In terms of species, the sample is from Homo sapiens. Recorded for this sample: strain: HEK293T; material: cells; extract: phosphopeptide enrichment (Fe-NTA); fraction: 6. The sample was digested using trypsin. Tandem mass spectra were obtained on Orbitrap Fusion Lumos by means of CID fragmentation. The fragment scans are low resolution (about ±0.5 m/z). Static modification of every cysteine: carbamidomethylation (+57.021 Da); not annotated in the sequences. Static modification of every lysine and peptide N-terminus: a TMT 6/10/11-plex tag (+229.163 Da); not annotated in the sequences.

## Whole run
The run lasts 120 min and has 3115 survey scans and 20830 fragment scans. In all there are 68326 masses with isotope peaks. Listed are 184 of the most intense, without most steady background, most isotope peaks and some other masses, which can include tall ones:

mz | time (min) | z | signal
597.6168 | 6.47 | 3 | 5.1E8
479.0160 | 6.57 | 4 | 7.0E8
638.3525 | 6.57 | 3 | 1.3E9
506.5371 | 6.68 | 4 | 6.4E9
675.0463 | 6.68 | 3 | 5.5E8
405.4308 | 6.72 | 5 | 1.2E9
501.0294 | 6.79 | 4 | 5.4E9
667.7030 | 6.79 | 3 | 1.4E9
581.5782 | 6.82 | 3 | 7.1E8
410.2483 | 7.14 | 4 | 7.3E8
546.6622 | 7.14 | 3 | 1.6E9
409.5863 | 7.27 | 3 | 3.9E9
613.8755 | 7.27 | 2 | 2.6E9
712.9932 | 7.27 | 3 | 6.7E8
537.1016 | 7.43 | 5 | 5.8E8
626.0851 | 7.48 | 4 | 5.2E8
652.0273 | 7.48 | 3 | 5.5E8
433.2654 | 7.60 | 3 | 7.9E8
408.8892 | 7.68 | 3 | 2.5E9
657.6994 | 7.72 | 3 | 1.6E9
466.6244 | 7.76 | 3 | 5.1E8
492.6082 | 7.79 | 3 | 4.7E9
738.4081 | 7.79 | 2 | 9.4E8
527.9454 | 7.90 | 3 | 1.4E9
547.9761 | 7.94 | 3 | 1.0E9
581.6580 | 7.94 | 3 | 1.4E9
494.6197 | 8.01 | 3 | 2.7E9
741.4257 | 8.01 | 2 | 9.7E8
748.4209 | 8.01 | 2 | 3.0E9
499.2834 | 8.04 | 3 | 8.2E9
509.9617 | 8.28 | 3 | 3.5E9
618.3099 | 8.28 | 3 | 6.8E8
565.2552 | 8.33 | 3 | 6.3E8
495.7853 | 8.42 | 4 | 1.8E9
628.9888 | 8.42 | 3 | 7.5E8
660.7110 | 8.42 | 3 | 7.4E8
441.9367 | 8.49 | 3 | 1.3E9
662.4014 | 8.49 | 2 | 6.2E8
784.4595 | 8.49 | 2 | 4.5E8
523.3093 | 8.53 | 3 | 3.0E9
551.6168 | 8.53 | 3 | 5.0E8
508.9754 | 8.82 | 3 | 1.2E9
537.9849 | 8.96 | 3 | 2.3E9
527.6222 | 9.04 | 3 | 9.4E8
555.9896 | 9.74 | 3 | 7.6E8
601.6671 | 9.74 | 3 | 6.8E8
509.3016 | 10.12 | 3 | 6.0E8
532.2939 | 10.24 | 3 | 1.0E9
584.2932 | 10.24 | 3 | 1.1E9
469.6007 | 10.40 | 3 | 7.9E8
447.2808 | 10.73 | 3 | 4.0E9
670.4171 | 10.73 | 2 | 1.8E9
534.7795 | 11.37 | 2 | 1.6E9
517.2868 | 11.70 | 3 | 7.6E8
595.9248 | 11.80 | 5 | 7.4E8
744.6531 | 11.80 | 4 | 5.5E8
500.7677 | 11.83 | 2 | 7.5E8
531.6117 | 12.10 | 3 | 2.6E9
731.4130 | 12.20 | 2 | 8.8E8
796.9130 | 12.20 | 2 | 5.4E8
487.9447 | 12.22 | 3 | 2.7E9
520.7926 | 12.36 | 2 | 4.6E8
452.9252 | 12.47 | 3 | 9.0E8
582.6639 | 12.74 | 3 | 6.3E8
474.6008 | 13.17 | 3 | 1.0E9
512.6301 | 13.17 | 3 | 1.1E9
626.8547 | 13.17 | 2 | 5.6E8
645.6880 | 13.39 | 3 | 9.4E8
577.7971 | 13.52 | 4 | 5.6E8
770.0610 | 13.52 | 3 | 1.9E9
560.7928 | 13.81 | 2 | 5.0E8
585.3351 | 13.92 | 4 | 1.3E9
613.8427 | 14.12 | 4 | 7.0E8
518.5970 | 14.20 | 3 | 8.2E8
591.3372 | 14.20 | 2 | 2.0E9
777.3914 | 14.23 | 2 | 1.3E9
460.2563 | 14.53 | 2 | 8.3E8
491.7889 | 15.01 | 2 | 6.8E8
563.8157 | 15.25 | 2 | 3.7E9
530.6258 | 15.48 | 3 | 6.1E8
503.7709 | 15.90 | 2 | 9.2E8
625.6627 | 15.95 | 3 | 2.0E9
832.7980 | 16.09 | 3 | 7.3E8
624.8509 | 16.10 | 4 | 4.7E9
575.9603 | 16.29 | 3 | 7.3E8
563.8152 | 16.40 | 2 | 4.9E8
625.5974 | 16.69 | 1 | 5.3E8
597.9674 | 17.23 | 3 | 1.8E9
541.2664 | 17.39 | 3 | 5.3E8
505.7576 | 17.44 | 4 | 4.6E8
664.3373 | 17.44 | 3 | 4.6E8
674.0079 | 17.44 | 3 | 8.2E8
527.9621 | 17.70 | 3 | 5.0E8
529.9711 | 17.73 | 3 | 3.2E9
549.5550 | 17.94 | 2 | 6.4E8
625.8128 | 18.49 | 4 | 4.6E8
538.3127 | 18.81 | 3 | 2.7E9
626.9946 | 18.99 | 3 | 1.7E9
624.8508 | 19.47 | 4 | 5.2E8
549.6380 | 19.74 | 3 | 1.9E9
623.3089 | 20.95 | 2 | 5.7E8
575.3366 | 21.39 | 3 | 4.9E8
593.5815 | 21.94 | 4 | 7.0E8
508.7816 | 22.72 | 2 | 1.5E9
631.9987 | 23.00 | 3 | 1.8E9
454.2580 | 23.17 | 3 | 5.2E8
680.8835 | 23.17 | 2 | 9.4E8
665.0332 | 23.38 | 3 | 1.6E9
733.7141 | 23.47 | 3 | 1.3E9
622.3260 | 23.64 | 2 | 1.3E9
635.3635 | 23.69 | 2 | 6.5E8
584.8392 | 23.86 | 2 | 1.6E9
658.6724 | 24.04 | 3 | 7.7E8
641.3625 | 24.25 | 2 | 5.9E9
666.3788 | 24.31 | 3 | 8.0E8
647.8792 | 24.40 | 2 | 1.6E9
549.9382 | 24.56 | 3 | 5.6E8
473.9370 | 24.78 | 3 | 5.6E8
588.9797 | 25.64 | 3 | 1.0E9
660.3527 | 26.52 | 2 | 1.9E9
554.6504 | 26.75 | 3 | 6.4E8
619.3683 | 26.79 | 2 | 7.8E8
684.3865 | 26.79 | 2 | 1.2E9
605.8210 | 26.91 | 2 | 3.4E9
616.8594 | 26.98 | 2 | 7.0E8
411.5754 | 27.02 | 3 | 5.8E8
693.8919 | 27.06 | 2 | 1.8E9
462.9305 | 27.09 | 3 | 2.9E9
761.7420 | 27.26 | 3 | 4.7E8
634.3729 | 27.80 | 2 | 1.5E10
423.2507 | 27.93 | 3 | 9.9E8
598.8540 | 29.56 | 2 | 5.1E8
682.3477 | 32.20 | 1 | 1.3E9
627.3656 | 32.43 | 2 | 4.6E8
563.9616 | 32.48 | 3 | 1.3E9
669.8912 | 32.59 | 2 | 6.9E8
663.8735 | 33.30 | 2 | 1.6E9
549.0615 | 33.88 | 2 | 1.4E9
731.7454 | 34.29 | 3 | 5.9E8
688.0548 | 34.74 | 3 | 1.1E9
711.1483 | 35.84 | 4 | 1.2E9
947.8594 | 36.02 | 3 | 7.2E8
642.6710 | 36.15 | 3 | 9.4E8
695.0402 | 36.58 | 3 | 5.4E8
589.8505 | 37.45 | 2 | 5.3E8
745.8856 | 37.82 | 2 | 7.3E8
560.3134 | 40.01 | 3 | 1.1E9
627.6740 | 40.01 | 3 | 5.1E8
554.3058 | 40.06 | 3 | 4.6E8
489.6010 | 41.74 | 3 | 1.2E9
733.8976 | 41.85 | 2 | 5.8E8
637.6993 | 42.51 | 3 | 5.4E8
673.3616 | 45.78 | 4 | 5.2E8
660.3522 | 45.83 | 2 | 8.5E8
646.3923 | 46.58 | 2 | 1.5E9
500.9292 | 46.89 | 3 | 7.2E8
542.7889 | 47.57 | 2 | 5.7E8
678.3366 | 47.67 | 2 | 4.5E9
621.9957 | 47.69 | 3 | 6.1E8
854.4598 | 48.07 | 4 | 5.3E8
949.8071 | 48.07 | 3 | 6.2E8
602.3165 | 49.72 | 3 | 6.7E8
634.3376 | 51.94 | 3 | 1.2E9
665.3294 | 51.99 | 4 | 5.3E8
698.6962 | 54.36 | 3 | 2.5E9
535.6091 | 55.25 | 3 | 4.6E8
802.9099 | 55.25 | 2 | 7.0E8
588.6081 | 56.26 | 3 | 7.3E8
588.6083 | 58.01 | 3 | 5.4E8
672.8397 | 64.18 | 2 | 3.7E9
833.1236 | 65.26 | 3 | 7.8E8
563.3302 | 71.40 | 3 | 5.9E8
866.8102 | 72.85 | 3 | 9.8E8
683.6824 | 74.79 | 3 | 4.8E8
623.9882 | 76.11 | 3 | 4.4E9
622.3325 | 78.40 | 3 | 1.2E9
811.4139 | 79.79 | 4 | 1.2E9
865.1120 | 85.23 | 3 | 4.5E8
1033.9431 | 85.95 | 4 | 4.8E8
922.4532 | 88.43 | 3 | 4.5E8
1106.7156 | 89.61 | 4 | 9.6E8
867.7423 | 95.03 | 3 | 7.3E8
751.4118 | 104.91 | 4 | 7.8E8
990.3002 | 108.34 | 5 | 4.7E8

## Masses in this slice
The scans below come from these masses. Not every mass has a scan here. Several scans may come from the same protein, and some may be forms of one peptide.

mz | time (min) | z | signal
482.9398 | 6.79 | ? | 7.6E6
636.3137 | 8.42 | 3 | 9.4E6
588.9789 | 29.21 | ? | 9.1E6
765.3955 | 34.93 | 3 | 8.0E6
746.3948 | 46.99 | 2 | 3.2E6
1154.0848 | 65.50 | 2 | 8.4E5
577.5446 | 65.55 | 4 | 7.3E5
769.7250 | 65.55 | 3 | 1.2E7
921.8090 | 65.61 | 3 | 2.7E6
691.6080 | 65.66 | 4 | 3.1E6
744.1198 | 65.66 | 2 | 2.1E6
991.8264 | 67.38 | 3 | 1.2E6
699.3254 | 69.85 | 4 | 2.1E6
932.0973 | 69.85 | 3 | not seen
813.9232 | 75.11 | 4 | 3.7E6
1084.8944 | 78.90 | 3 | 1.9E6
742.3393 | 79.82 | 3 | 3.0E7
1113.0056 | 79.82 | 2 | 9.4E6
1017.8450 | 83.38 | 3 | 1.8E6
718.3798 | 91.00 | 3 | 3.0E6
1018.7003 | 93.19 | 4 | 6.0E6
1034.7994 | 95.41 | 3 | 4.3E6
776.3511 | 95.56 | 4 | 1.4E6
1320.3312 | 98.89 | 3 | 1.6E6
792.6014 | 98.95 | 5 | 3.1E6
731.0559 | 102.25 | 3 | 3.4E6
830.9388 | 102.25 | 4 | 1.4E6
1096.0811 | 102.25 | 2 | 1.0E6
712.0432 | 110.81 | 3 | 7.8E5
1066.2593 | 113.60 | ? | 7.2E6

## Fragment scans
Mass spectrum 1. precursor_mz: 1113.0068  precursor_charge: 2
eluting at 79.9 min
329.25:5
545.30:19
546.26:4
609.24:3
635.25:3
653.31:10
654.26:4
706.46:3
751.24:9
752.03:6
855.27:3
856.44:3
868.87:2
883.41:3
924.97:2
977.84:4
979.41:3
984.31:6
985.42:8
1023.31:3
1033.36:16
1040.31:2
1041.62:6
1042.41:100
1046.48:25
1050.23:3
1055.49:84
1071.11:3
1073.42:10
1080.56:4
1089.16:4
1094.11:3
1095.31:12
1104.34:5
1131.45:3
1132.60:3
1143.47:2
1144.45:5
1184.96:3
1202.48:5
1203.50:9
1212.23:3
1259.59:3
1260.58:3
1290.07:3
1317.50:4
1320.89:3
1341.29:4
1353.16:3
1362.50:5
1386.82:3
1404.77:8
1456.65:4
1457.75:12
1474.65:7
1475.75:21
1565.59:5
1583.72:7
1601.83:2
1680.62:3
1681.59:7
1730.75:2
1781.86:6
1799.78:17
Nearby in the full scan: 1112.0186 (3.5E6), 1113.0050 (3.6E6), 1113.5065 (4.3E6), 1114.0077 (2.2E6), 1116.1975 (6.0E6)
Suggested sequence: ISDYFEFAGGSAPGTS(+79.97)PGR
Reliability: medium
Could also be: ISDYFEFAGGSAPGT(+79.97)SPGR, very low
The fragments leave the site open.
What each peak is for the leading candidate: y3 = 329.25, b3 = 545.30, b3 M+1 = 546.26, y7-H3PO4 = 653.31, y7 = 751.24, b5 = 855.27, b6 = 984.31, y11 = 1023.31, b7 = 1131.45, b7 M+1 = 1132.60, y13-H3PO4 = 1143.47, b8 = 1202.48, b9 = 1259.59, b12-H2O = 1456.65, b12 = 1474.65, y16 = 1680.62

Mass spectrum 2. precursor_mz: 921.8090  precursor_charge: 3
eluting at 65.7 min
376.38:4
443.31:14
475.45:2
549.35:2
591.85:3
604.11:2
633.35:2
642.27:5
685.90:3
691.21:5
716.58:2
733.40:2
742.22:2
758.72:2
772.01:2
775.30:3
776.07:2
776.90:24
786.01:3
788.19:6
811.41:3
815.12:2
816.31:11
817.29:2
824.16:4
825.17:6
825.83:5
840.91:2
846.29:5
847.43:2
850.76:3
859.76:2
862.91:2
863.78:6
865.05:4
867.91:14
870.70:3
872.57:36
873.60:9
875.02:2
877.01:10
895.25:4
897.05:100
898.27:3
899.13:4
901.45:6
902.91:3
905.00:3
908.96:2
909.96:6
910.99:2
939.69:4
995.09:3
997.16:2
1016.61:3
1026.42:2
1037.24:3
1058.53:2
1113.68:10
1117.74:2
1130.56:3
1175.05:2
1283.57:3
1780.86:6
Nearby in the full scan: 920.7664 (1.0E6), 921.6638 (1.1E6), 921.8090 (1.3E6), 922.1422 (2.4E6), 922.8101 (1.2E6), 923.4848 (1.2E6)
Suggested sequence: YRPEAPGPSVSLS(+79.97)PMPPSEVK
Reliability: high
What each peak is: y6²⁺ = 443.31, y9-H3PO4²⁺ = 591.85, b10²⁺ = 642.27, b11²⁺ = 685.90, y4 = 691.21, b12-H2O²⁺ = 733.40, b12²⁺ = 742.22, b4 = 775.30, b13-H3PO4²⁺ = 776.90, y5 = 788.19, b5 = 846.29, b5 M+1 = 847.43, y17²⁺ = 995.09, y7 = 1016.61, y8 = 1113.68, b10 = 1283.57, b15-H3PO4 = 1780.86

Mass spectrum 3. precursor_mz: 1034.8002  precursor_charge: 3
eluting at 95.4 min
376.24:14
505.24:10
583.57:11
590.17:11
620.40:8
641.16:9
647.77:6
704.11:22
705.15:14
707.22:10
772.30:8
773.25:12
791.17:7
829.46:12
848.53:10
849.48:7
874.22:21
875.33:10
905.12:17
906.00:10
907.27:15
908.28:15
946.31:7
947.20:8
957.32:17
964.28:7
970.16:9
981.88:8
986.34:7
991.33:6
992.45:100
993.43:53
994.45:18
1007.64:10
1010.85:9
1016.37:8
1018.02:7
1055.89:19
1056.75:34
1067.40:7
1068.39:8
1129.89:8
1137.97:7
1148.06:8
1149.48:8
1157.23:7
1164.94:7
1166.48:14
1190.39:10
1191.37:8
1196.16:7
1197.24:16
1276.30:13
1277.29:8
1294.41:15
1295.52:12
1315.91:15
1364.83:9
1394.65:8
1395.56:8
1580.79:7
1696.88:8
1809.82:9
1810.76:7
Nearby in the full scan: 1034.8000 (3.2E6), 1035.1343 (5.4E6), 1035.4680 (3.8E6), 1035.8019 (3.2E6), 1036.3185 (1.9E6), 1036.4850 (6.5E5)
Suggested sequence: VLQAMGYPTGFDADIECMS(+79.97)SDEK
Reliability: fairly high
Could also be: VLQAMGYPTGFDADIECMSS(+79.97)DEK, very low
The fragments leave the site open.
What each peak is for the leading candidate: y1 = 376.24, y2 = 505.24, y3 = 620.40, y8²⁺ = 647.77, y4 = 707.22, b5 = 772.30, b6 = 829.46, b14²⁺ = 848.53, y5 = 874.22, y5 M+1 = 875.33, b15²⁺ = 905.12, y14-H3PO4²⁺ = 908.28, y14²⁺ = 957.32, b7 = 992.45, b7 M+1 = 993.43, y15²⁺ = 1007.64, y16²⁺ = 1055.89, y7-H3PO4 = 1067.40, b19-H3PO4²⁺ = 1149.48, y8 = 1294.41, y8 M+1 = 1295.52, b11 = 1394.65, b11 M+1 = 1395.56, b13 = 1580.79

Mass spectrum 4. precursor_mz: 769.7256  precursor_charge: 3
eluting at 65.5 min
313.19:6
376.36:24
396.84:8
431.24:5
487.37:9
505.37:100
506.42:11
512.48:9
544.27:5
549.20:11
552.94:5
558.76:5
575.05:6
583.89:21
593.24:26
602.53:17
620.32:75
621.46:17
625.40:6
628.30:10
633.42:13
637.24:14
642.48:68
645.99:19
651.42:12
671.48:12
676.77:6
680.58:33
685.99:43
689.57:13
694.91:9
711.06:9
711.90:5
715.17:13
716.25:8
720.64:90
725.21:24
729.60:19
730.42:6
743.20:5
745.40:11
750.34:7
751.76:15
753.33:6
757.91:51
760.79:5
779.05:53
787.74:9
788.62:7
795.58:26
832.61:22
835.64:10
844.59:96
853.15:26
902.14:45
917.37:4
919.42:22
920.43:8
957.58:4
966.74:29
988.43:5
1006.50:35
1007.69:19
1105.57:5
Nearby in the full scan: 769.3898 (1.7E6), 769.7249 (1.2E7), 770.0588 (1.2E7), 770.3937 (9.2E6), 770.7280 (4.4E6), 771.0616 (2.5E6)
Suggested sequence: RGSISSMSS(+79.97)VSSVLDEK
Reliability: low
Could also be: RGSISSMS(+79.97)SVSSVLDEK, very low; RGS(+79.97)ISSMSSVSSVLDEK, very low; RGSISS(+79.97)MSSVSSVLDEK, very low
The fragments leave the site open.
What each peak is for the leading candidate: y1 = 376.36, y2-H2O = 487.37, y2 = 505.37, y2 M+1 = 506.42, b9-H3PO4²⁺ = 552.94, y3 = 620.32, y3 M+1 = 621.46, b4-H2O = 625.40, y9²⁺ = 637.24, b10-H2O²⁺ = 642.48, b11-H3PO4²⁺ = 645.99, b10²⁺ = 651.42, y10-H2O²⁺ = 671.48, y10²⁺ = 680.58, b11-H2O²⁺ = 685.99, b12-H3PO4²⁺ = 689.57, b11²⁺ = 694.91, b13-H2O²⁺ = 779.05, b13²⁺ = 787.74, b14-H3PO4²⁺ = 795.58, y5 = 832.61, b14-H2O²⁺ = 835.64, b14²⁺ = 844.59, b15-H3PO4²⁺ = 853.15, b15²⁺ = 902.14, b16-H3PO4²⁺ = 917.37, y6 = 919.42, y6 M+1 = 920.43, b16-H2O²⁺ = 957.58, b16²⁺ = 966.74, y7 = 1006.50, y7 M+1 = 1007.69, y8 = 1105.57

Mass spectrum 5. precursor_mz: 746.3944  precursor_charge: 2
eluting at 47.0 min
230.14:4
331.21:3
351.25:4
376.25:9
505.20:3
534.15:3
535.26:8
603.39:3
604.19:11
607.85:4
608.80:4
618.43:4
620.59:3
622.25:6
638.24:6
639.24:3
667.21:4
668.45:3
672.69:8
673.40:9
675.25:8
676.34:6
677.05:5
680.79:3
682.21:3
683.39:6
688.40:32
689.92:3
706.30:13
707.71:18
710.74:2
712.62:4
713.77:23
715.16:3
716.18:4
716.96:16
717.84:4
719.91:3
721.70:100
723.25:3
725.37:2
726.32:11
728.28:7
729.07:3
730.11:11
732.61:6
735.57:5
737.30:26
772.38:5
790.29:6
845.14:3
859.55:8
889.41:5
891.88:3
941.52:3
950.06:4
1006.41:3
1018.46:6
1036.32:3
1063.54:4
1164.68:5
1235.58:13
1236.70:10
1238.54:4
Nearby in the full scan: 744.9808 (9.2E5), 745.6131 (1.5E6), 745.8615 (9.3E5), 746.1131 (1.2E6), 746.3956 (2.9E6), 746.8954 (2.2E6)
Suggested sequence: TGFSVS(+79.97)VEK
Reliability: high
What each peak is: b1 = 331.21, y1 = 376.25, y2 = 505.20, b3 = 535.26, y3 or b4-H2O = 604.19, b4 = 622.25, y4-H3PO4 = 673.40, b5 = 721.70, p-H2O²⁺ = 737.30, y5-H3PO4 = 772.38, b6-H3PO4 = 790.29, y6-H3PO4 = 859.55, b7-H3PO4 = 889.41, y7-H3PO4 = 1006.41, b8-H3PO4 = 1018.46, y8-H3PO4 = 1063.54

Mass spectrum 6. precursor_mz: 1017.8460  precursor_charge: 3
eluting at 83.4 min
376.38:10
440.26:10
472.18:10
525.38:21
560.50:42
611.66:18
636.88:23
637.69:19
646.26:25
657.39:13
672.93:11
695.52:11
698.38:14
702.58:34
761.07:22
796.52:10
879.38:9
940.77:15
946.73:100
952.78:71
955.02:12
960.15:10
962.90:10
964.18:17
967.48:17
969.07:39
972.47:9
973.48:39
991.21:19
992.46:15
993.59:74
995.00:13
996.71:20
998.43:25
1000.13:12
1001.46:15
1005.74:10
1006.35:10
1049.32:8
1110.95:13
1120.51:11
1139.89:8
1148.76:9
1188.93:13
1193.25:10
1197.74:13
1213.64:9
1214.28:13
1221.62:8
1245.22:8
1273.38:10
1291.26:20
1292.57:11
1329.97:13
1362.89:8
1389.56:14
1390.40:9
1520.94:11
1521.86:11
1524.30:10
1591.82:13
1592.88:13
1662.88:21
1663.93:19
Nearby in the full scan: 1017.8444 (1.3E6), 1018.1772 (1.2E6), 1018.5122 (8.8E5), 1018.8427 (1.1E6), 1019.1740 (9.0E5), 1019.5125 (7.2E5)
Suggested sequence: ELPPAAAIGATSLVAAPHS(+79.97)SSSS(+79.97)PSK
Reliability: very low
Could also be: ELPPAAAIGATSLVAAPHSS(+79.97)SSS(+79.97)PSK, very low; ELPPAAAIGATSLVAAPHSSS(+79.97)SS(+79.97)PSK, very low; ELPPAAAIGATSLVAAPHSSSS(+79.97)S(+79.97)PSK, very low
The fragments leave the site open.
What each peak is for the leading candidate: y1 = 376.38, b2 = 472.18, y3 = 560.50, y10²⁺ = 695.52, b13-H2O²⁺ = 702.58, b14²⁺ = 761.07, b7 = 879.38, y17-H3PO4²⁺ = 952.78, b8 = 992.46, b10 = 1120.51, y23-H3PO4²⁺ or y22²⁺ = 1193.25, b23-H3PO4²⁺ = 1197.74, b11 = 1221.62, y9 = 1292.57, y10 = 1389.56, y10 M+1 = 1390.40, b14 = 1520.94, b14 M+1 = 1521.86, b15 = 1591.82, b15 M+1 = 1592.88, b16 = 1662.88, b16 M+1 = 1663.93

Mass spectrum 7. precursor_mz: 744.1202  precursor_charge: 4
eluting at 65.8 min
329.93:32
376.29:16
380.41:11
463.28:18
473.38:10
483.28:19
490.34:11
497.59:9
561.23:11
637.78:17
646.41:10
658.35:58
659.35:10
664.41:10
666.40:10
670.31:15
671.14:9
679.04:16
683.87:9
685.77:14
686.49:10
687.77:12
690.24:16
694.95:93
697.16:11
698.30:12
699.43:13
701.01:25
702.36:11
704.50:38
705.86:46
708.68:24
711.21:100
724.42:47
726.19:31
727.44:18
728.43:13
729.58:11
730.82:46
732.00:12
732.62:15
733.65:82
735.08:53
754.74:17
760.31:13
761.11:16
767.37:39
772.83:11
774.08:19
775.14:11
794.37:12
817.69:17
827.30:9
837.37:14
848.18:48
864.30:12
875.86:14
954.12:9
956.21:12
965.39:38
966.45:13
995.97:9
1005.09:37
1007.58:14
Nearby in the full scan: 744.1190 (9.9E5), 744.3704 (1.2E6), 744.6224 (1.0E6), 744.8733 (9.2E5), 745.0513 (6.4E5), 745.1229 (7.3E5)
Suggested sequence: SSSLEMTPYNT(+79.97)PQLSPATTPANK
Reliability: low
Could also be: SSSLEMTPYNTPQLS(+79.97)PATTPANK, low; SSSLEMTPYNTPQLSPATT(+79.97)PANK, very low
The fragments leave the site open.
What each peak is for the leading candidate: y4²⁺ = 329.93, y1 = 376.29, y5²⁺ = 380.41, a3 = 463.28, y2 = 490.34, y3 = 561.23, y4 = 658.35, y4 M+1 = 659.35, y11²⁺ = 679.04, b12-H3PO4²⁺ = 760.31, b11²⁺ = 761.11, b6 or b13-H2O²⁺ = 864.30, b7 = 965.39, b7 M+1 = 966.45, y16²⁺ = 1005.09

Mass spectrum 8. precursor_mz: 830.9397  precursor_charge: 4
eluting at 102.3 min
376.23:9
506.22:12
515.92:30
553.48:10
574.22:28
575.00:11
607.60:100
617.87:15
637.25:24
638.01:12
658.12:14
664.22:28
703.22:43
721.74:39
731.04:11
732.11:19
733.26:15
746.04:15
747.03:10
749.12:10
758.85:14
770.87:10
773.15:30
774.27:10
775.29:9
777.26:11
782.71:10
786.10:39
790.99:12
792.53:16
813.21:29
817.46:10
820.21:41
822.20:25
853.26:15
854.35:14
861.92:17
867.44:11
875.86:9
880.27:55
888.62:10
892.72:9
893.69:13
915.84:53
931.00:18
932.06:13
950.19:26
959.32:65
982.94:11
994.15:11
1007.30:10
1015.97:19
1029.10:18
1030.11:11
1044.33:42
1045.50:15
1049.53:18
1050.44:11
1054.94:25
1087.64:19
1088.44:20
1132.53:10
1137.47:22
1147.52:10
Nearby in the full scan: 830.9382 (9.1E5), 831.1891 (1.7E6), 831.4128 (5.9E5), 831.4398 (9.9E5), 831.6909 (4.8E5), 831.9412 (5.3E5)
Suggested sequence: PST(+79.97)PGLSVVSGISATSEDIPNKIEDLR
Reliability: low
Could also be: PSTPGLS(+79.97)VVSGISATSEDIPNKIEDLR, very low; PS(+79.97)TPGLSVVSGISATSEDIPNKIEDLR, very low
The fragments leave the site open.
What each peak is for the leading candidate: y8²⁺ = 607.60, y10²⁺ = 721.74, b14-H2O²⁺ = 773.15, y11²⁺ = 786.10, b16²⁺ = 875.86, y13²⁺ = 880.27, y14²⁺ = 915.84, y15²⁺ = 959.32, y17²⁺ = 1044.33, b9-H3PO4 = 1049.53, b9-H3PO4 M+1 = 1050.44, y18²⁺ = 1087.64, y19²⁺ = 1137.47, b9 = 1147.52

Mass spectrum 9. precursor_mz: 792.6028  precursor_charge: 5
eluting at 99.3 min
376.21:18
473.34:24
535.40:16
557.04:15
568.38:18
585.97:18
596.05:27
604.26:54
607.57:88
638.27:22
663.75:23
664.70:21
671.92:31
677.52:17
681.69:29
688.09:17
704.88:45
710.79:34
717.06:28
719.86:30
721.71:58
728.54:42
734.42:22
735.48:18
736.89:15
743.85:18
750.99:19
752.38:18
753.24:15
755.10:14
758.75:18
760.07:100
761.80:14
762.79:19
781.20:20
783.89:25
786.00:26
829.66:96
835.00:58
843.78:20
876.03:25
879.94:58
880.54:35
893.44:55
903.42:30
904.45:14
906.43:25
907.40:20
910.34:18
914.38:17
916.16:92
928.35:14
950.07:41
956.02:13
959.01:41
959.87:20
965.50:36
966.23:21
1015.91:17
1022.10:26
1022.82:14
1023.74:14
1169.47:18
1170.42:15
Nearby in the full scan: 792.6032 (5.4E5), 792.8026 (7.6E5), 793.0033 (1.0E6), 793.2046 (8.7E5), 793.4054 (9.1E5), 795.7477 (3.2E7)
Suggested sequence: EVSSRPS(+79.97)T(+79.97)PGLSVVSGISATSEDIPNKIEDLR
Reliability: very low
Could also be: EVSSRPST(+79.97)PGLS(+79.97)VVSGISATSEDIPNKIEDLR, very low; EVS(+79.97)S(+79.97)RPSTPGLSVVSGISATSEDIPNKIEDLR, very low; EVS(+79.97)SRPST(+79.97)PGLSVVSGISATSEDIPNKIEDLR, very low
The fragments leave the site open.
What each peak is for the leading candidate: b8-H3PO4²⁺ = 568.38, y8²⁺ = 607.57, y16³⁺ = 677.52, y10²⁺ = 721.71, b11²⁺ = 750.99, y12²⁺ = 829.66, y13²⁺ = 879.94, b14²⁺ = 893.44, y15²⁺ = 959.01, b16²⁺ = 965.50, y16²⁺ = 1015.91, b17²⁺ = 1022.10

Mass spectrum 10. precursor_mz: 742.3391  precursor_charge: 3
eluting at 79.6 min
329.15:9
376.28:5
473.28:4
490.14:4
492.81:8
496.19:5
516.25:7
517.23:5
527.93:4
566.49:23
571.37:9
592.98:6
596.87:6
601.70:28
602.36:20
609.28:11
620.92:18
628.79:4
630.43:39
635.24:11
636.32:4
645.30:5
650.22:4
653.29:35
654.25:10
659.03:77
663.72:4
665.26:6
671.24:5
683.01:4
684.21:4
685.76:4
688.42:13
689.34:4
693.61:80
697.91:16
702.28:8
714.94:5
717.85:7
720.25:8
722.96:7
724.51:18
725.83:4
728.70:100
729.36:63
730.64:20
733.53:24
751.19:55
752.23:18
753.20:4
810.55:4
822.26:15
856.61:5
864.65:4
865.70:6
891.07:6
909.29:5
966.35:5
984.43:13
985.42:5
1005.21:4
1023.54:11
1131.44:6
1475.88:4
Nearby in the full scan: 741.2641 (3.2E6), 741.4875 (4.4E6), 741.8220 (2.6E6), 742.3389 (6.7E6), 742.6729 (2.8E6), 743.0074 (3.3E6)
Suggested sequence: ISDYFEFAGGSAPGTS(+79.97)PGR
Reliability: fairly high
What each peak is: y3 = 329.15, y7²⁺ = 376.28, y4 = 496.19, b7²⁺ = 566.49, b8²⁺ = 601.70, b9²⁺ = 630.43, y7-H3PO4 = 653.29, y6 = 654.25, b10²⁺ = 659.03, y14²⁺ = 685.76, b11-H2O²⁺ = 693.61, b11²⁺ = 702.28, b12-H2O²⁺ = 728.70, y7 = 751.19, y7 M+1 = 752.23, y8 = 822.26, y9 = 909.29, y10 = 966.35, b6 = 984.43, b6 M+1 = 985.42, y11 = 1023.54, b7 = 1131.44

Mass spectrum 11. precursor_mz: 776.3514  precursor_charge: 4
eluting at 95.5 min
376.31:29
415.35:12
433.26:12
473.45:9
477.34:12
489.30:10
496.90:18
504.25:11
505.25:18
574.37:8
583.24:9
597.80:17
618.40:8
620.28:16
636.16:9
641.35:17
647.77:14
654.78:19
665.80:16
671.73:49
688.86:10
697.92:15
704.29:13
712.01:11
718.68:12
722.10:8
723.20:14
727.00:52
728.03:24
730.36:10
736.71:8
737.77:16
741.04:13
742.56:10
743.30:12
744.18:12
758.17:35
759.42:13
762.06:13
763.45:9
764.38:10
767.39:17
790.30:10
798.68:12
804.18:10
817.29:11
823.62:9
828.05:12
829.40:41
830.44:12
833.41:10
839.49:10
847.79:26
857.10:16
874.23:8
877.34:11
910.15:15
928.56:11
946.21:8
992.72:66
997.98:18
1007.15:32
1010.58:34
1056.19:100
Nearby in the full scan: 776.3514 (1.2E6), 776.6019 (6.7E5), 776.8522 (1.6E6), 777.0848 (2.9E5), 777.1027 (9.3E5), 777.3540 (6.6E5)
The same neutral mass as scan 3, at another charge and at about the same time. A modification may sit on another residue here, which would move the fragments between the two sites. Recurring here: scan 3's b6, y1, y2, y3, y5 and y16²⁺.
Suggested sequence: VLQAMGYPTGFDADIECMSS(+79.97)DEK
Reliability: low
Could also be: VLQAMGYPTGFDADIECMS(+79.97)SDEK, low
The fragments leave the site open.
What each peak is for the leading candidate: y1 = 376.31, y2 = 505.25, y3 = 620.28, b4 = 641.35, b11²⁺ = 697.92, b6 = 829.40, b6 M+1 = 830.44, y5 = 874.23, y13²⁺ = 928.56, y15²⁺ or y16-H3PO4²⁺ = 1007.15, y16²⁺ = 1056.19

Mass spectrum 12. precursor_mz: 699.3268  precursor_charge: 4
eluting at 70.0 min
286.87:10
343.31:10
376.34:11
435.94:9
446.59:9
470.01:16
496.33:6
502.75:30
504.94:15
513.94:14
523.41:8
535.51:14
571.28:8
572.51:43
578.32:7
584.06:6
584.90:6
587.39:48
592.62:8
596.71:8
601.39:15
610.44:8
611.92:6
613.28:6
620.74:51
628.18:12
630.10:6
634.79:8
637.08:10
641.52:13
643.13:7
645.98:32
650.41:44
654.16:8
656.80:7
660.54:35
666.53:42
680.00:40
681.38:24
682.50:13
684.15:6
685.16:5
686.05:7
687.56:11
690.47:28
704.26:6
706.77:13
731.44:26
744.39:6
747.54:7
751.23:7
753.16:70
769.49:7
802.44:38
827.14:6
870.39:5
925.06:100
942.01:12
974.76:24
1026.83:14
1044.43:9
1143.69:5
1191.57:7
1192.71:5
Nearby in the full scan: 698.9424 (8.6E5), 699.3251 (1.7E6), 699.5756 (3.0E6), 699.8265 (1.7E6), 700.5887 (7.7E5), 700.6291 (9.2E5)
Suggested sequence: IPMTPTSSFVS(+79.97)PPPPTAS(+79.97)PHSNR
Reliability: low
Could also be: IPMTPTSSFVS(+79.97)PPPPTASPHS(+79.97)NR, very low; IPMTPTS(+79.97)SFVSPPPPTAS(+79.97)PHSNR, very low
The fragments leave the site open.
What each peak is for the leading candidate: b1 = 343.31, y3 = 376.34, b6²⁺ = 435.94, y12³⁺ = 446.59, y10-H3PO4²⁺ = 523.41, y14³⁺ = 535.51, b3 = 571.28, y10²⁺ = 572.51, y5 = 610.44, y11-H2O²⁺ = 611.92, y11²⁺ = 620.74, b10²⁺ = 645.98, y12-H2O²⁺ = 660.54, b5 = 769.49, y14²⁺ = 802.44, b16-H3PO4²⁺ = 925.06, b8 or b18-H3PO4²⁺ = 1044.43, y10 = 1143.69, b9 = 1191.57, b9 M+1 = 1192.71

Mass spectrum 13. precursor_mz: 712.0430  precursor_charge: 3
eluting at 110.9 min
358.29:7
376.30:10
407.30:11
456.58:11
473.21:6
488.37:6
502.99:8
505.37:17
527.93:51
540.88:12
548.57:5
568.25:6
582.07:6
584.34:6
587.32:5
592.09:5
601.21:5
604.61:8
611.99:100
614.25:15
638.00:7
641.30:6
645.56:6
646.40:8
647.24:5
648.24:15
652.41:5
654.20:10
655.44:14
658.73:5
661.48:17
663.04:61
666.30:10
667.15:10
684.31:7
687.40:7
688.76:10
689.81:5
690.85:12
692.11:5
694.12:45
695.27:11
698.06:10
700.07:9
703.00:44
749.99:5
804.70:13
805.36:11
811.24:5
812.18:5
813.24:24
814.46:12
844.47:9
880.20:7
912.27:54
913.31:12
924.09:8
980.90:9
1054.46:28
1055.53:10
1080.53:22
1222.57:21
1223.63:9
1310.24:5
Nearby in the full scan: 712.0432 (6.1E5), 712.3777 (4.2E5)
Suggested sequence: LS(+79.97)GVM(+15.99)VPAPIQDLEALR
Reliability: high
What each peak is: b7²⁺ = 505.37, y9²⁺ = 527.93, b8²⁺ = 540.88, b4-H3PO4 = 568.25, y5 = 601.21, y11²⁺ = 611.99, b4-H2O = 648.24, y12-H2O²⁺ = 652.41, y12²⁺ = 661.48, b4 = 666.30, b5 = 813.24, y7 = 844.47, b6 = 912.27, b6 M+1 = 913.31, b15²⁺ = 924.09, b16²⁺ = 980.90, y9 = 1054.46, y9 M+1 = 1055.53, b8 = 1080.53, y11 = 1222.57, y11 M+1 = 1223.63

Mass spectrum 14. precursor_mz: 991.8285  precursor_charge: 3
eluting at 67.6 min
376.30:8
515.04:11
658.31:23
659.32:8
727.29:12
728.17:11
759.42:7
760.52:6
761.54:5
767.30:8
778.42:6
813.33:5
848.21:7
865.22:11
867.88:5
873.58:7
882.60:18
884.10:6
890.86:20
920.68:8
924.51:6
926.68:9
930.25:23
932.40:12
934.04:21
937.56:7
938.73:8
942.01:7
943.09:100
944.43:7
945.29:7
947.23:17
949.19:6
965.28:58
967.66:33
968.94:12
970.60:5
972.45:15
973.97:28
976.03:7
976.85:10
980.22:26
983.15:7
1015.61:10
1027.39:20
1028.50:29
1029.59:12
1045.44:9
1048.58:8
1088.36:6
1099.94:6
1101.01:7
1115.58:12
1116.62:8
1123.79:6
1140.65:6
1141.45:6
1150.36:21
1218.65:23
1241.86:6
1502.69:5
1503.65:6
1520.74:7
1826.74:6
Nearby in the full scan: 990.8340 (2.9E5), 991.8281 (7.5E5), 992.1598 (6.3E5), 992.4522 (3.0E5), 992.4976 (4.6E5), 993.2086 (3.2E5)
Suggested sequence: SSS(+79.97)LEMTPYNTPQLSPATTPANK
Reliability: low
Could also be: SS(+79.97)SLEMTPYNTPQLSPATTPANK, very low; S(+79.97)SSLEMTPYNTPQLSPATTPANK, very low
The fragments leave the site open.
What each peak is for the leading candidate: y1 = 376.30, y8²⁺ = 515.04, y4 = 658.31, y4 M+1 = 659.32, y12²⁺ = 727.29, y5 = 759.42, b5 = 813.33, b13²⁺ = 873.58, b15-H3PO4²⁺ = 924.51, b14²⁺ = 930.25, b6 = 944.43, b7-H3PO4 = 947.23, y16²⁺ = 965.28, y17²⁺ = 1015.61, b7-H2O = 1027.39, y8 = 1028.50, y8 M+1 = 1029.59, b7 = 1045.44, b17-H2O²⁺ = 1048.58, y9 = 1115.58, y9 M+1 = 1116.62, b11-H2O = 1502.69, b11-NH3 = 1503.65, b11 = 1520.74

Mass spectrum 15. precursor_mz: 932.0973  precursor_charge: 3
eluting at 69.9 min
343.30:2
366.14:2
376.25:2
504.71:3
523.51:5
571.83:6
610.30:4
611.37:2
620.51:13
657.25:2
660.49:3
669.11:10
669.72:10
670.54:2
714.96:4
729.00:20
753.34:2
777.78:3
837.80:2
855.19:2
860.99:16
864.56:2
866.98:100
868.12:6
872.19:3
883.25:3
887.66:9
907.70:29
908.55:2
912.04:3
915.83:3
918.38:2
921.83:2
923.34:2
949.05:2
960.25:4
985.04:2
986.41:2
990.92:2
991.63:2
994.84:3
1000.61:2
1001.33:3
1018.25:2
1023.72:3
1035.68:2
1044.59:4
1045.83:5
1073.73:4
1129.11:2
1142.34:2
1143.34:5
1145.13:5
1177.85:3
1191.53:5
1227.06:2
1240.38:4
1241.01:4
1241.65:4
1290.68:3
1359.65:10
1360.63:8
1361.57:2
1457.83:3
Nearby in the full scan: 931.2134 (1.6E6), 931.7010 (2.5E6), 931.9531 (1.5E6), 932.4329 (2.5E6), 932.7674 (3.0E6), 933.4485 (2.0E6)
Suggested sequence: IPMTPTSSFVS(+79.97)PPPPTAS(+79.97)PHSNR
Reliability: medium
Could also be: IPMTPTSSFVS(+79.97)PPPPT(+79.97)ASPHSNR, very low
The fragments leave the site open.
What each peak is for the leading candidate: b1 = 343.30, y11-H3PO4²⁺ = 571.83, y5 = 610.30, y5 M+1 = 611.37, y12-H3PO4²⁺ or y11²⁺ = 620.51, y12²⁺ = 669.11, b12-H3PO4²⁺ = 729.00, y15-H2O²⁺ = 866.98, b8 = 1044.59, y21-H3PO4²⁺ = 1129.11, y10 = 1143.34, b9 = 1191.53, b10 = 1290.68, b11-H3PO4 = 1359.65, b11-H3PO4 M+1 = 1360.63, b11 = 1457.83

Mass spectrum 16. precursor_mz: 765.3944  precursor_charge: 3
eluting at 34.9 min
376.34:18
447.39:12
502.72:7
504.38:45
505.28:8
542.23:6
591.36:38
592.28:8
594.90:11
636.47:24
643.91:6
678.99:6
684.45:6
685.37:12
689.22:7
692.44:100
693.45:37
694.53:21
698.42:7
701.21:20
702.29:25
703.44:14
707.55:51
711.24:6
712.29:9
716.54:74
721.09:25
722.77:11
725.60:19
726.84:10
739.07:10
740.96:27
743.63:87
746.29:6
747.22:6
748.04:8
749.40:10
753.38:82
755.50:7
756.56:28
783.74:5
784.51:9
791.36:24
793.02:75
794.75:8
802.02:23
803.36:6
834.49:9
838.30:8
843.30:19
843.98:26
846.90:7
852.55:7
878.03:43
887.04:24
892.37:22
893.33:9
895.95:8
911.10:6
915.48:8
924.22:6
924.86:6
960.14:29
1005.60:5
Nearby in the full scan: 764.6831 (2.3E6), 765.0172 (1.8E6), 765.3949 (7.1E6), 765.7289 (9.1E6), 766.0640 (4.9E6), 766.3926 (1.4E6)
Suggested sequence: RSSFSEGQT(+79.97)LTVTSGAK
Reliability: very low
Could also be: RS(+79.97)SFSEGQTLTVTSGAK, very low; RSSFS(+79.97)EGQTLTVTSGAK, very low; RSS(+79.97)FSEGQTLTVTSGAK, very low
The fragments leave the site open.
What each peak is for the leading candidate: y1 = 376.34, y2 = 447.39, y3 = 504.38, y3 M+1 = 505.28, b3-H2O = 542.23, y4 = 591.36, y4 M+1 = 592.28, b9-H2O²⁺ = 636.47, y5 = 692.44, y5 M+1 = 693.45, b10²⁺ or y12-H3PO4²⁺ = 702.29, b4 = 707.55, b11-H2O²⁺ = 743.63, b12-H3PO4²⁺ = 753.38, y6 = 791.36, b12-H2O²⁺ = 793.02, b12²⁺ = 802.02, b13-H3PO4²⁺ = 803.36, b14-H3PO4²⁺ = 846.90, b13²⁺ = 852.55, b14-H2O²⁺ = 887.04, y7 = 892.37, y7 M+1 = 893.33, b14²⁺ = 895.95, b16-H3PO4²⁺ = 911.10, b16²⁺ = 960.14, y8 = 1005.60

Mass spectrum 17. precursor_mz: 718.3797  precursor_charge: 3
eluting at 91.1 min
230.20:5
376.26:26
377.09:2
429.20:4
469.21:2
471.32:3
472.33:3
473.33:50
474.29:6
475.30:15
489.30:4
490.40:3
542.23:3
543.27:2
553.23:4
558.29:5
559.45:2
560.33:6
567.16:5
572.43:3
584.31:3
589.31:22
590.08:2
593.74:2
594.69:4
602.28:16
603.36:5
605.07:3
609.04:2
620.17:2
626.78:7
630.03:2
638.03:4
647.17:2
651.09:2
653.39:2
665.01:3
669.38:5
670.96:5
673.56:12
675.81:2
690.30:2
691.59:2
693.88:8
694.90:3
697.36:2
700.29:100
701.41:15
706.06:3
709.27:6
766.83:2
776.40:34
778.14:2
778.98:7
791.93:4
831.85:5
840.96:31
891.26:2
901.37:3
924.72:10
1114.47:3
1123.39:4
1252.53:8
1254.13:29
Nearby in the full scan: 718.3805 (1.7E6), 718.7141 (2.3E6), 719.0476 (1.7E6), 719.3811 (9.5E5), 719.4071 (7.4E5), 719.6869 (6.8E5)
Suggested sequence: GS(+79.97)LPSGTTIEWLEPK
Reliability: fairly high
Could also be: GSLPS(+79.97)GTTIEWLEPK, very low
The fragments leave the site open.
What each peak is for the leading candidate: y1 = 376.26, y1 M+1 = 377.09, b3-H3PO4 = 469.21, y2 = 473.33, y2 M+1 = 474.29, b9-H2O²⁺ = 553.23, b3 = 567.16, y7²⁺ = 572.43, y3-H2O = 584.31, y3 = 602.28, y3 M+1 = 603.36, b10²⁺ = 626.78, b5-H3PO4 = 653.39, b11-H3PO4²⁺ = 670.96, y9²⁺ = 673.56, y4-H2O = 697.36, b12²⁺ = 776.40, b13-H3PO4²⁺ = 791.93, b13-H2O²⁺ = 831.85, b13²⁺ = 840.96, b10 = 1252.53

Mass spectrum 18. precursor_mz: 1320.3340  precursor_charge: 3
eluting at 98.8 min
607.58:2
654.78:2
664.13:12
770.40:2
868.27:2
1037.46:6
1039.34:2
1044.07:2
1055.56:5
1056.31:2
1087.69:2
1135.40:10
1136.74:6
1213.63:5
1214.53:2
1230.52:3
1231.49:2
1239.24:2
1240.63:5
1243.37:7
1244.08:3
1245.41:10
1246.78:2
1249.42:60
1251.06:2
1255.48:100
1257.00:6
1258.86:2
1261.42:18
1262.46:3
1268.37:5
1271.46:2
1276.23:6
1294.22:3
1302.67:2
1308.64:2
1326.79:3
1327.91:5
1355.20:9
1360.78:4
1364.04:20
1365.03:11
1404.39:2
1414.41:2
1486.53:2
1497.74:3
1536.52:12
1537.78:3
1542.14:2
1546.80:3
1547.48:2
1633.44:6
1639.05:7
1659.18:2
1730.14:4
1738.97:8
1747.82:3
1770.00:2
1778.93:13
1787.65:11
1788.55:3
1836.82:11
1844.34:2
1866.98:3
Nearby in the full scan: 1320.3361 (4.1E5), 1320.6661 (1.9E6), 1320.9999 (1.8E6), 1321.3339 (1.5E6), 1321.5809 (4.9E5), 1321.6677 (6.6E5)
Suggested sequence: EVS(+79.97)SRPST(+79.97)PGLSVVSGISATSEDIPNKIEDLR
Reliability: very low
Could also be: EVSS(+79.97)RPST(+79.97)PGLSVVSGISATSEDIPNKIEDLR, very low; EVS(+79.97)SRPSTPGLS(+79.97)VVSGISATSEDIPNKIEDLR, very low; EVSS(+79.97)RPSTPGLS(+79.97)VVSGISATSEDIPNKIEDLR, very low
The fragments leave the site open.
What each peak is for the leading candidate: y9²⁺ = 664.13, b5-H3PO4 = 770.40, b5 = 868.27, y17²⁺ = 1044.07, y18²⁺ = 1087.69, b8-H3PO4 or y30-H3PO4³⁺ = 1135.40, y8 = 1213.63, y8 M+1 = 1214.53, b23-H3PO4²⁺ = 1268.37, y9 = 1326.79, y24-NH3²⁺ or y24-H2O²⁺ = 1355.20, y24²⁺ = 1364.04, b29-H3PO4²⁺ = 1730.14, b29²⁺ = 1778.93, b30-H3PO4²⁺ = 1787.65, b30²⁺ = 1836.82

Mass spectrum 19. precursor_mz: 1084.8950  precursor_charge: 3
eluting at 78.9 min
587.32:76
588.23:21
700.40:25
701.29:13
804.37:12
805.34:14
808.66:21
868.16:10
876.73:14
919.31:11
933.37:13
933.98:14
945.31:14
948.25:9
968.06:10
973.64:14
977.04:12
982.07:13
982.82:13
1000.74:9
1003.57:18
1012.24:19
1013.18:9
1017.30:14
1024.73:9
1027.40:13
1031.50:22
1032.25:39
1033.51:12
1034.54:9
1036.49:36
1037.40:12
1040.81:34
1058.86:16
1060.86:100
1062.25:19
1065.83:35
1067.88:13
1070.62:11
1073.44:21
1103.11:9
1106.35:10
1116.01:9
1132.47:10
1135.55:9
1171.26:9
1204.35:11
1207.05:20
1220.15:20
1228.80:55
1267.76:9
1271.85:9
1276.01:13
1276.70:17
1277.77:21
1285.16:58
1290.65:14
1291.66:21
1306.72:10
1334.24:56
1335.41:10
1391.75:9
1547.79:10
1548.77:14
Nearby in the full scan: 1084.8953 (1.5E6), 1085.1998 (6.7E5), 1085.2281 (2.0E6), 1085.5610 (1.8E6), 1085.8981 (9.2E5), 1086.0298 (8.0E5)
Suggested sequence: EVS(+79.97)SRPSTPGLSVVSGISATSEDIPNK
Reliability: very low
Could also be: EVSS(+79.97)RPSTPGLSVVSGISATSEDIPNK, very low; EVSSRPSTPGLS(+79.97)VVSGISATSEDIPNK, very low; EVSSRPST(+79.97)PGLSVVSGISATSEDIPNK, very low
The fragments leave the site open.
What each peak is for the leading candidate: y3 = 587.32, y3 M+1 = 588.23, y4 = 700.40, y4 M+1 = 701.29, b14-H3PO4²⁺ or b13²⁺ = 804.37, b16-H3PO4²⁺ or y24³⁺ = 876.73, b17²⁺ = 982.07, b19-H3PO4²⁺ = 1012.24, y7 = 1031.50, b19²⁺ = 1060.86, b21-H3PO4²⁺ = 1106.35, y8 = 1132.47, b8-H2O or y21-H2O²⁺ = 1135.55, b24-H3PO4²⁺ = 1285.16, y10 = 1290.65, y13 = 1547.79

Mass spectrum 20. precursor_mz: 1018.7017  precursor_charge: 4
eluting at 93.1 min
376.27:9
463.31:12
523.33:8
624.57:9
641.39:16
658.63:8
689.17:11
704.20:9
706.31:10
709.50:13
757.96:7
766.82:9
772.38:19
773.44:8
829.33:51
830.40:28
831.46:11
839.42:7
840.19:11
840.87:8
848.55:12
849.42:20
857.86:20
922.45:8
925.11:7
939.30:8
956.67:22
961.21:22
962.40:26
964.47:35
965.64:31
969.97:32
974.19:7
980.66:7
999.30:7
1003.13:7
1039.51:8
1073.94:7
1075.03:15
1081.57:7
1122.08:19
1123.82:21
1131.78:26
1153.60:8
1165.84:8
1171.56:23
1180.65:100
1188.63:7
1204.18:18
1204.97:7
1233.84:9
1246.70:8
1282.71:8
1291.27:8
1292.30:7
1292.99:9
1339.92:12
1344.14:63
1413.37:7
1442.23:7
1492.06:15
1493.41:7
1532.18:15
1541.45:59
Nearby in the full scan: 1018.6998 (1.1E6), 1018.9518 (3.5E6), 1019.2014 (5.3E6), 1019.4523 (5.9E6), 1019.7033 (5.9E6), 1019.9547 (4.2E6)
Suggested sequence: VLQAMGYPTGFDADIECMS(+79.97)SDEKS(+79.97)DNESK
Reliability: very low
Could also be: VLQAMGYPTGFDADIECMSS(+79.97)DEKS(+79.97)DNESK, very low; VLQAMGYPTGFDADIECMS(+79.97)S(+79.97)DEKSDNESK, very low
The fragments leave the site open.
What each peak is for the leading candidate: y1 = 376.27, y2 = 463.31, b4 = 641.39, y4 = 706.31, b5 = 772.38, b5 M+1 = 773.44, b6 = 829.33, b6 M+1 = 830.40, b14²⁺ = 848.55, y11²⁺ = 922.45, a7 = 964.47, b16²⁺ = 969.97, y16²⁺ = 1246.70, y18²⁺ = 1339.92, y19²⁺ = 1413.37, y21²⁺ = 1492.06

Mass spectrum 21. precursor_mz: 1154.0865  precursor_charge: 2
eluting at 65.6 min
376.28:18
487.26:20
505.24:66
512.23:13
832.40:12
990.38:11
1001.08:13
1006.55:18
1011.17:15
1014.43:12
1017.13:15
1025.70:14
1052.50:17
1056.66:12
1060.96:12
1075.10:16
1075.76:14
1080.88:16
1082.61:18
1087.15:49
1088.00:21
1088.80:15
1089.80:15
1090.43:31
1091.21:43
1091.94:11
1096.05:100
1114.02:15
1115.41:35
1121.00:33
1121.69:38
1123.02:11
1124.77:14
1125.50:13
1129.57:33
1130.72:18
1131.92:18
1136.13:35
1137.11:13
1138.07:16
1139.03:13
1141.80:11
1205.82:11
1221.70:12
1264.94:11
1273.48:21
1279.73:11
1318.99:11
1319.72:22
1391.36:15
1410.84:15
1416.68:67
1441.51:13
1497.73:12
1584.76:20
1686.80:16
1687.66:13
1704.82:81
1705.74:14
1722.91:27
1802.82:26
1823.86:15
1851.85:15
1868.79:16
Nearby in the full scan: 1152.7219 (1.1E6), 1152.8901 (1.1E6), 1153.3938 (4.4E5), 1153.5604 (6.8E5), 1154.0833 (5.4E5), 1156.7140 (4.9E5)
Suggested sequence: RGS(+79.97)ISSMSSVSSVLDEK
Reliability: fairly high
Could also be: RGSIS(+79.97)SMSSVSSVLDEK, very low
The fragments leave the site open.
What each peak is for the leading candidate: y1 = 376.28, y2-H2O = 487.26, y2 = 505.24, b3-H3PO4 = 512.23, y5 = 832.40, y7 = 1006.55, b8 = 1115.41, y10 = 1279.73, y11 = 1410.84, y12 = 1497.73, y13 = 1584.76, b15-H3PO4 = 1704.82, b15-H3PO4 M+1 = 1705.74, b15 = 1802.82, y16-H3PO4 = 1823.86

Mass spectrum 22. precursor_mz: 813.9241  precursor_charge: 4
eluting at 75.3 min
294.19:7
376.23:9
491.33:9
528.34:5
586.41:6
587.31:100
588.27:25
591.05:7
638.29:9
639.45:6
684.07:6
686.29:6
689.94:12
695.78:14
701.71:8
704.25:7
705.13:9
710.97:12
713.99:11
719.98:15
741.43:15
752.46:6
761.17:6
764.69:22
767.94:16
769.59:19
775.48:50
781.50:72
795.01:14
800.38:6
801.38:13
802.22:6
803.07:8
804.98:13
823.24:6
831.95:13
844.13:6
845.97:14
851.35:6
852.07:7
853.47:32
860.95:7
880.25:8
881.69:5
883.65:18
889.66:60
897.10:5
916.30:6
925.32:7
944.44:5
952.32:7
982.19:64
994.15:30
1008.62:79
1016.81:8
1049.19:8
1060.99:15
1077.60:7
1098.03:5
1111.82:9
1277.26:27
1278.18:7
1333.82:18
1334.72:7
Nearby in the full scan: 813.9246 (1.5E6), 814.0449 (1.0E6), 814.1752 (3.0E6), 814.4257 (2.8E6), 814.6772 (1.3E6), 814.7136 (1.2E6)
Suggested sequence: EVSSRPST(+79.97)PGLSVVSGISATSEDIPNK
Reliability: low
Could also be: EVSS(+79.97)RPSTPGLSVVSGISATSEDIPNK, very low; EVS(+79.97)SRPSTPGLSVVSGISATSEDIPNK, very low; EVSSRPS(+79.97)TPGLSVVSGISATSEDIPNK, very low
The fragments leave the site open.
What each peak is for the leading candidate: y3²⁺ = 294.19, y1 = 376.23, b8-H3PO4²⁺ = 528.34, y3 = 587.31, y3 M+1 = 588.27, b11²⁺ = 710.97, b13-H2O²⁺ = 795.01, b14²⁺ = 853.47, b15²⁺ = 897.10, y6 = 944.44, b17²⁺ = 982.19, b19²⁺ = 1060.99, b20²⁺ = 1111.82, b23²⁺ = 1277.26, b24²⁺ = 1333.82

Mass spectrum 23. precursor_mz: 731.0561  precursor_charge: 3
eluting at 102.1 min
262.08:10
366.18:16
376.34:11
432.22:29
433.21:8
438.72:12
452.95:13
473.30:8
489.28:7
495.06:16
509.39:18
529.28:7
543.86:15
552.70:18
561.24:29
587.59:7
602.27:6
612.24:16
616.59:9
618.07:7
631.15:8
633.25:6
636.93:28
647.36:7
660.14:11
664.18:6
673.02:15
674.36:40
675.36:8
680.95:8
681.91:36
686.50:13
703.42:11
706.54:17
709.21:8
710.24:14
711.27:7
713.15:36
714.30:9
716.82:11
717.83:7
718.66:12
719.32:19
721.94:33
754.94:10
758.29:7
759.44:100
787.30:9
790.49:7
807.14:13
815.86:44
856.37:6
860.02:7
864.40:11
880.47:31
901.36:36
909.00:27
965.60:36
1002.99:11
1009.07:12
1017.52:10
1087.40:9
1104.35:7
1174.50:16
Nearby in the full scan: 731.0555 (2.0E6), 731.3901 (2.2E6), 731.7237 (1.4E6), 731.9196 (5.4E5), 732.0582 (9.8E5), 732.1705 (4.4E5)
Suggested sequence: AVET(+79.97)PPLSSVNLLEGLSR
Reliability: high
What each peak is: y2 = 262.08, y4 = 432.22, y4 M+1 = 433.21, b3 = 529.28, y5 = 561.24, b4-H3PO4 = 612.24, b10-H2O²⁺ = 636.93, y6 = 674.36, y6 M+1 = 675.36, b5-H3PO4 = 709.21, b4 = 710.24, b4 M+1 = 711.27, b12²⁺ = 759.44, y7 = 787.30, b5 or b13-H2O²⁺ = 807.14, b13²⁺ = 815.86, b15-H3PO4²⁺ = 860.02, b14²⁺ = 880.47, y8 = 901.36, b15²⁺ = 909.00, b16²⁺ = 965.60, b17²⁺ = 1009.07, b7 = 1017.52, y10 = 1087.40, b8 = 1104.35, y11 = 1174.50

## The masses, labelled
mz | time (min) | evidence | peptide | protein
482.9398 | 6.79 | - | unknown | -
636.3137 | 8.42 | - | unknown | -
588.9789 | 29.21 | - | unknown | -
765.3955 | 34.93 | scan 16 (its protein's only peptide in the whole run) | RSSFSEGQT(+79.97)LTVTSGAK (site uncertain) | RUBCN (rests on one peptide)
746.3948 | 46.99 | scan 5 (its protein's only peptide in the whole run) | TGFSVS(+79.97)VEK | PCM1 (rests on one peptide)
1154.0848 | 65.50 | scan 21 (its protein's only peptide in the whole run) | RGS(+79.97)ISSMSSVSSVLDEK (site uncertain) | RBSN (rests on one peptide)
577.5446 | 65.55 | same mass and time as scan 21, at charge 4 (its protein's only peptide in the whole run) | RGS(+79.97)ISSMSSVSSVLDEK (site uncertain) | RBSN (rests on one peptide)
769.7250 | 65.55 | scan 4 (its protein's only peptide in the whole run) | RGSISSMSS(+79.97)VSSVLDEK (site uncertain) | RBSN (rests on one peptide)
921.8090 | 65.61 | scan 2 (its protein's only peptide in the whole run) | YRPEAPGPSVSLS(+79.97)PMPPSEVK | SCNM1 (rests on one peptide)
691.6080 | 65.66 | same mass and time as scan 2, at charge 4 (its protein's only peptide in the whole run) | YRPEAPGPSVSLS(+79.97)PMPPSEVK | SCNM1 (rests on one peptide)
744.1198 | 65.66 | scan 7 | SSSLEMTPYNT(+79.97)PQLSPATTPANK (site uncertain) | GAPVD1
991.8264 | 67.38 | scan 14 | SSS(+79.97)LEMTPYNTPQLSPATTPANK (site uncertain) | GAPVD1
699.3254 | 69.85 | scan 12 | IPMTPTSSFVS(+79.97)PPPPTAS(+79.97)PHSNR (uncertain) | IRF2BP2, if the peptide is right
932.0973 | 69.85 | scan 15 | IPMTPTSSFVS(+79.97)PPPPTAS(+79.97)PHSNR (site uncertain) | IRF2BP2
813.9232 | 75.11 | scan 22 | EVSSRPST(+79.97)PGLSVVSGISATSEDIPNK (site uncertain) | GAPVD1
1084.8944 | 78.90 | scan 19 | EVS(+79.97)SRPSTPGLSVVSGISATSEDIPNK (only a guess) | GAPVD1, if the peptide is right
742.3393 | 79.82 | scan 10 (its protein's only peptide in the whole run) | ISDYFEFAGGSAPGTS(+79.97)PGR | TLK2 (rests on one peptide)
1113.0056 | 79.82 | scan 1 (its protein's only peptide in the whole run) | ISDYFEFAGGSAPGTS(+79.97)PGR (site uncertain) | TLK2 (rests on one peptide)
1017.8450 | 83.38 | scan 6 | ELPPAAAIGATSLVAAPHS(+79.97)SSSS(+79.97)PSK (only a guess) | GAPVD1, if the peptide is right
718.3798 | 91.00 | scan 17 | GS(+79.97)LPSGTTIEWLEPK (site uncertain) | OSBPL11
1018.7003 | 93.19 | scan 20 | VLQAMGYPTGFDADIECMS(+79.97)SDEKS(+79.97)DNESK (site uncertain) | STRBP
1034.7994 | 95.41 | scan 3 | VLQAMGYPTGFDADIECMS(+79.97)SDEK (site uncertain) | STRBP
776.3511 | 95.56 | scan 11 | VLQAMGYPTGFDADIECMSS(+79.97)DEK (site uncertain) | STRBP
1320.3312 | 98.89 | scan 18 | EVS(+79.97)SRPST(+79.97)PGLSVVSGISATSEDIPNKIEDLR (only a guess) | GAPVD1, if the peptide is right
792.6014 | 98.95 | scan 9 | EVSSRPS(+79.97)T(+79.97)PGLSVVSGISATSEDIPNKIEDLR (only a guess) | GAPVD1, if the peptide is right
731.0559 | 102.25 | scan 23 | AVET(+79.97)PPLSSVNLLEGLSR | GAPVD1
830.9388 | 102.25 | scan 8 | PST(+79.97)PGLSVVSGISATSEDIPNKIEDLR (site uncertain) | GAPVD1
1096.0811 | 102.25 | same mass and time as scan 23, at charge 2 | AVET(+79.97)PPLSSVNLLEGLSR | GAPVD1
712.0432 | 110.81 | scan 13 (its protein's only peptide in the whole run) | LS(+79.97)GVM(+15.99)VPAPIQDLEALR | ATXN10 (rests on one peptide)
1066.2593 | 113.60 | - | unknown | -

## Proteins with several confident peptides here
- Scans 3, 11 and 20: 2 peptides of Spermatid perinuclear RNA-binding protein (STRBP, Q96SI9). These scans cover residues 447-475 of its 672 residues.
- Scans 7, 8, 14, 22 and 23: 4 peptides of GTPase-activating protein and VPS9 domain-containing protein 1 (GAPVD1, Q14C86). These scans cover residues 387-404, 452-474 and 755-786 of its 1478 residues. Scans 6, 9, 18 and 19 may belong here too.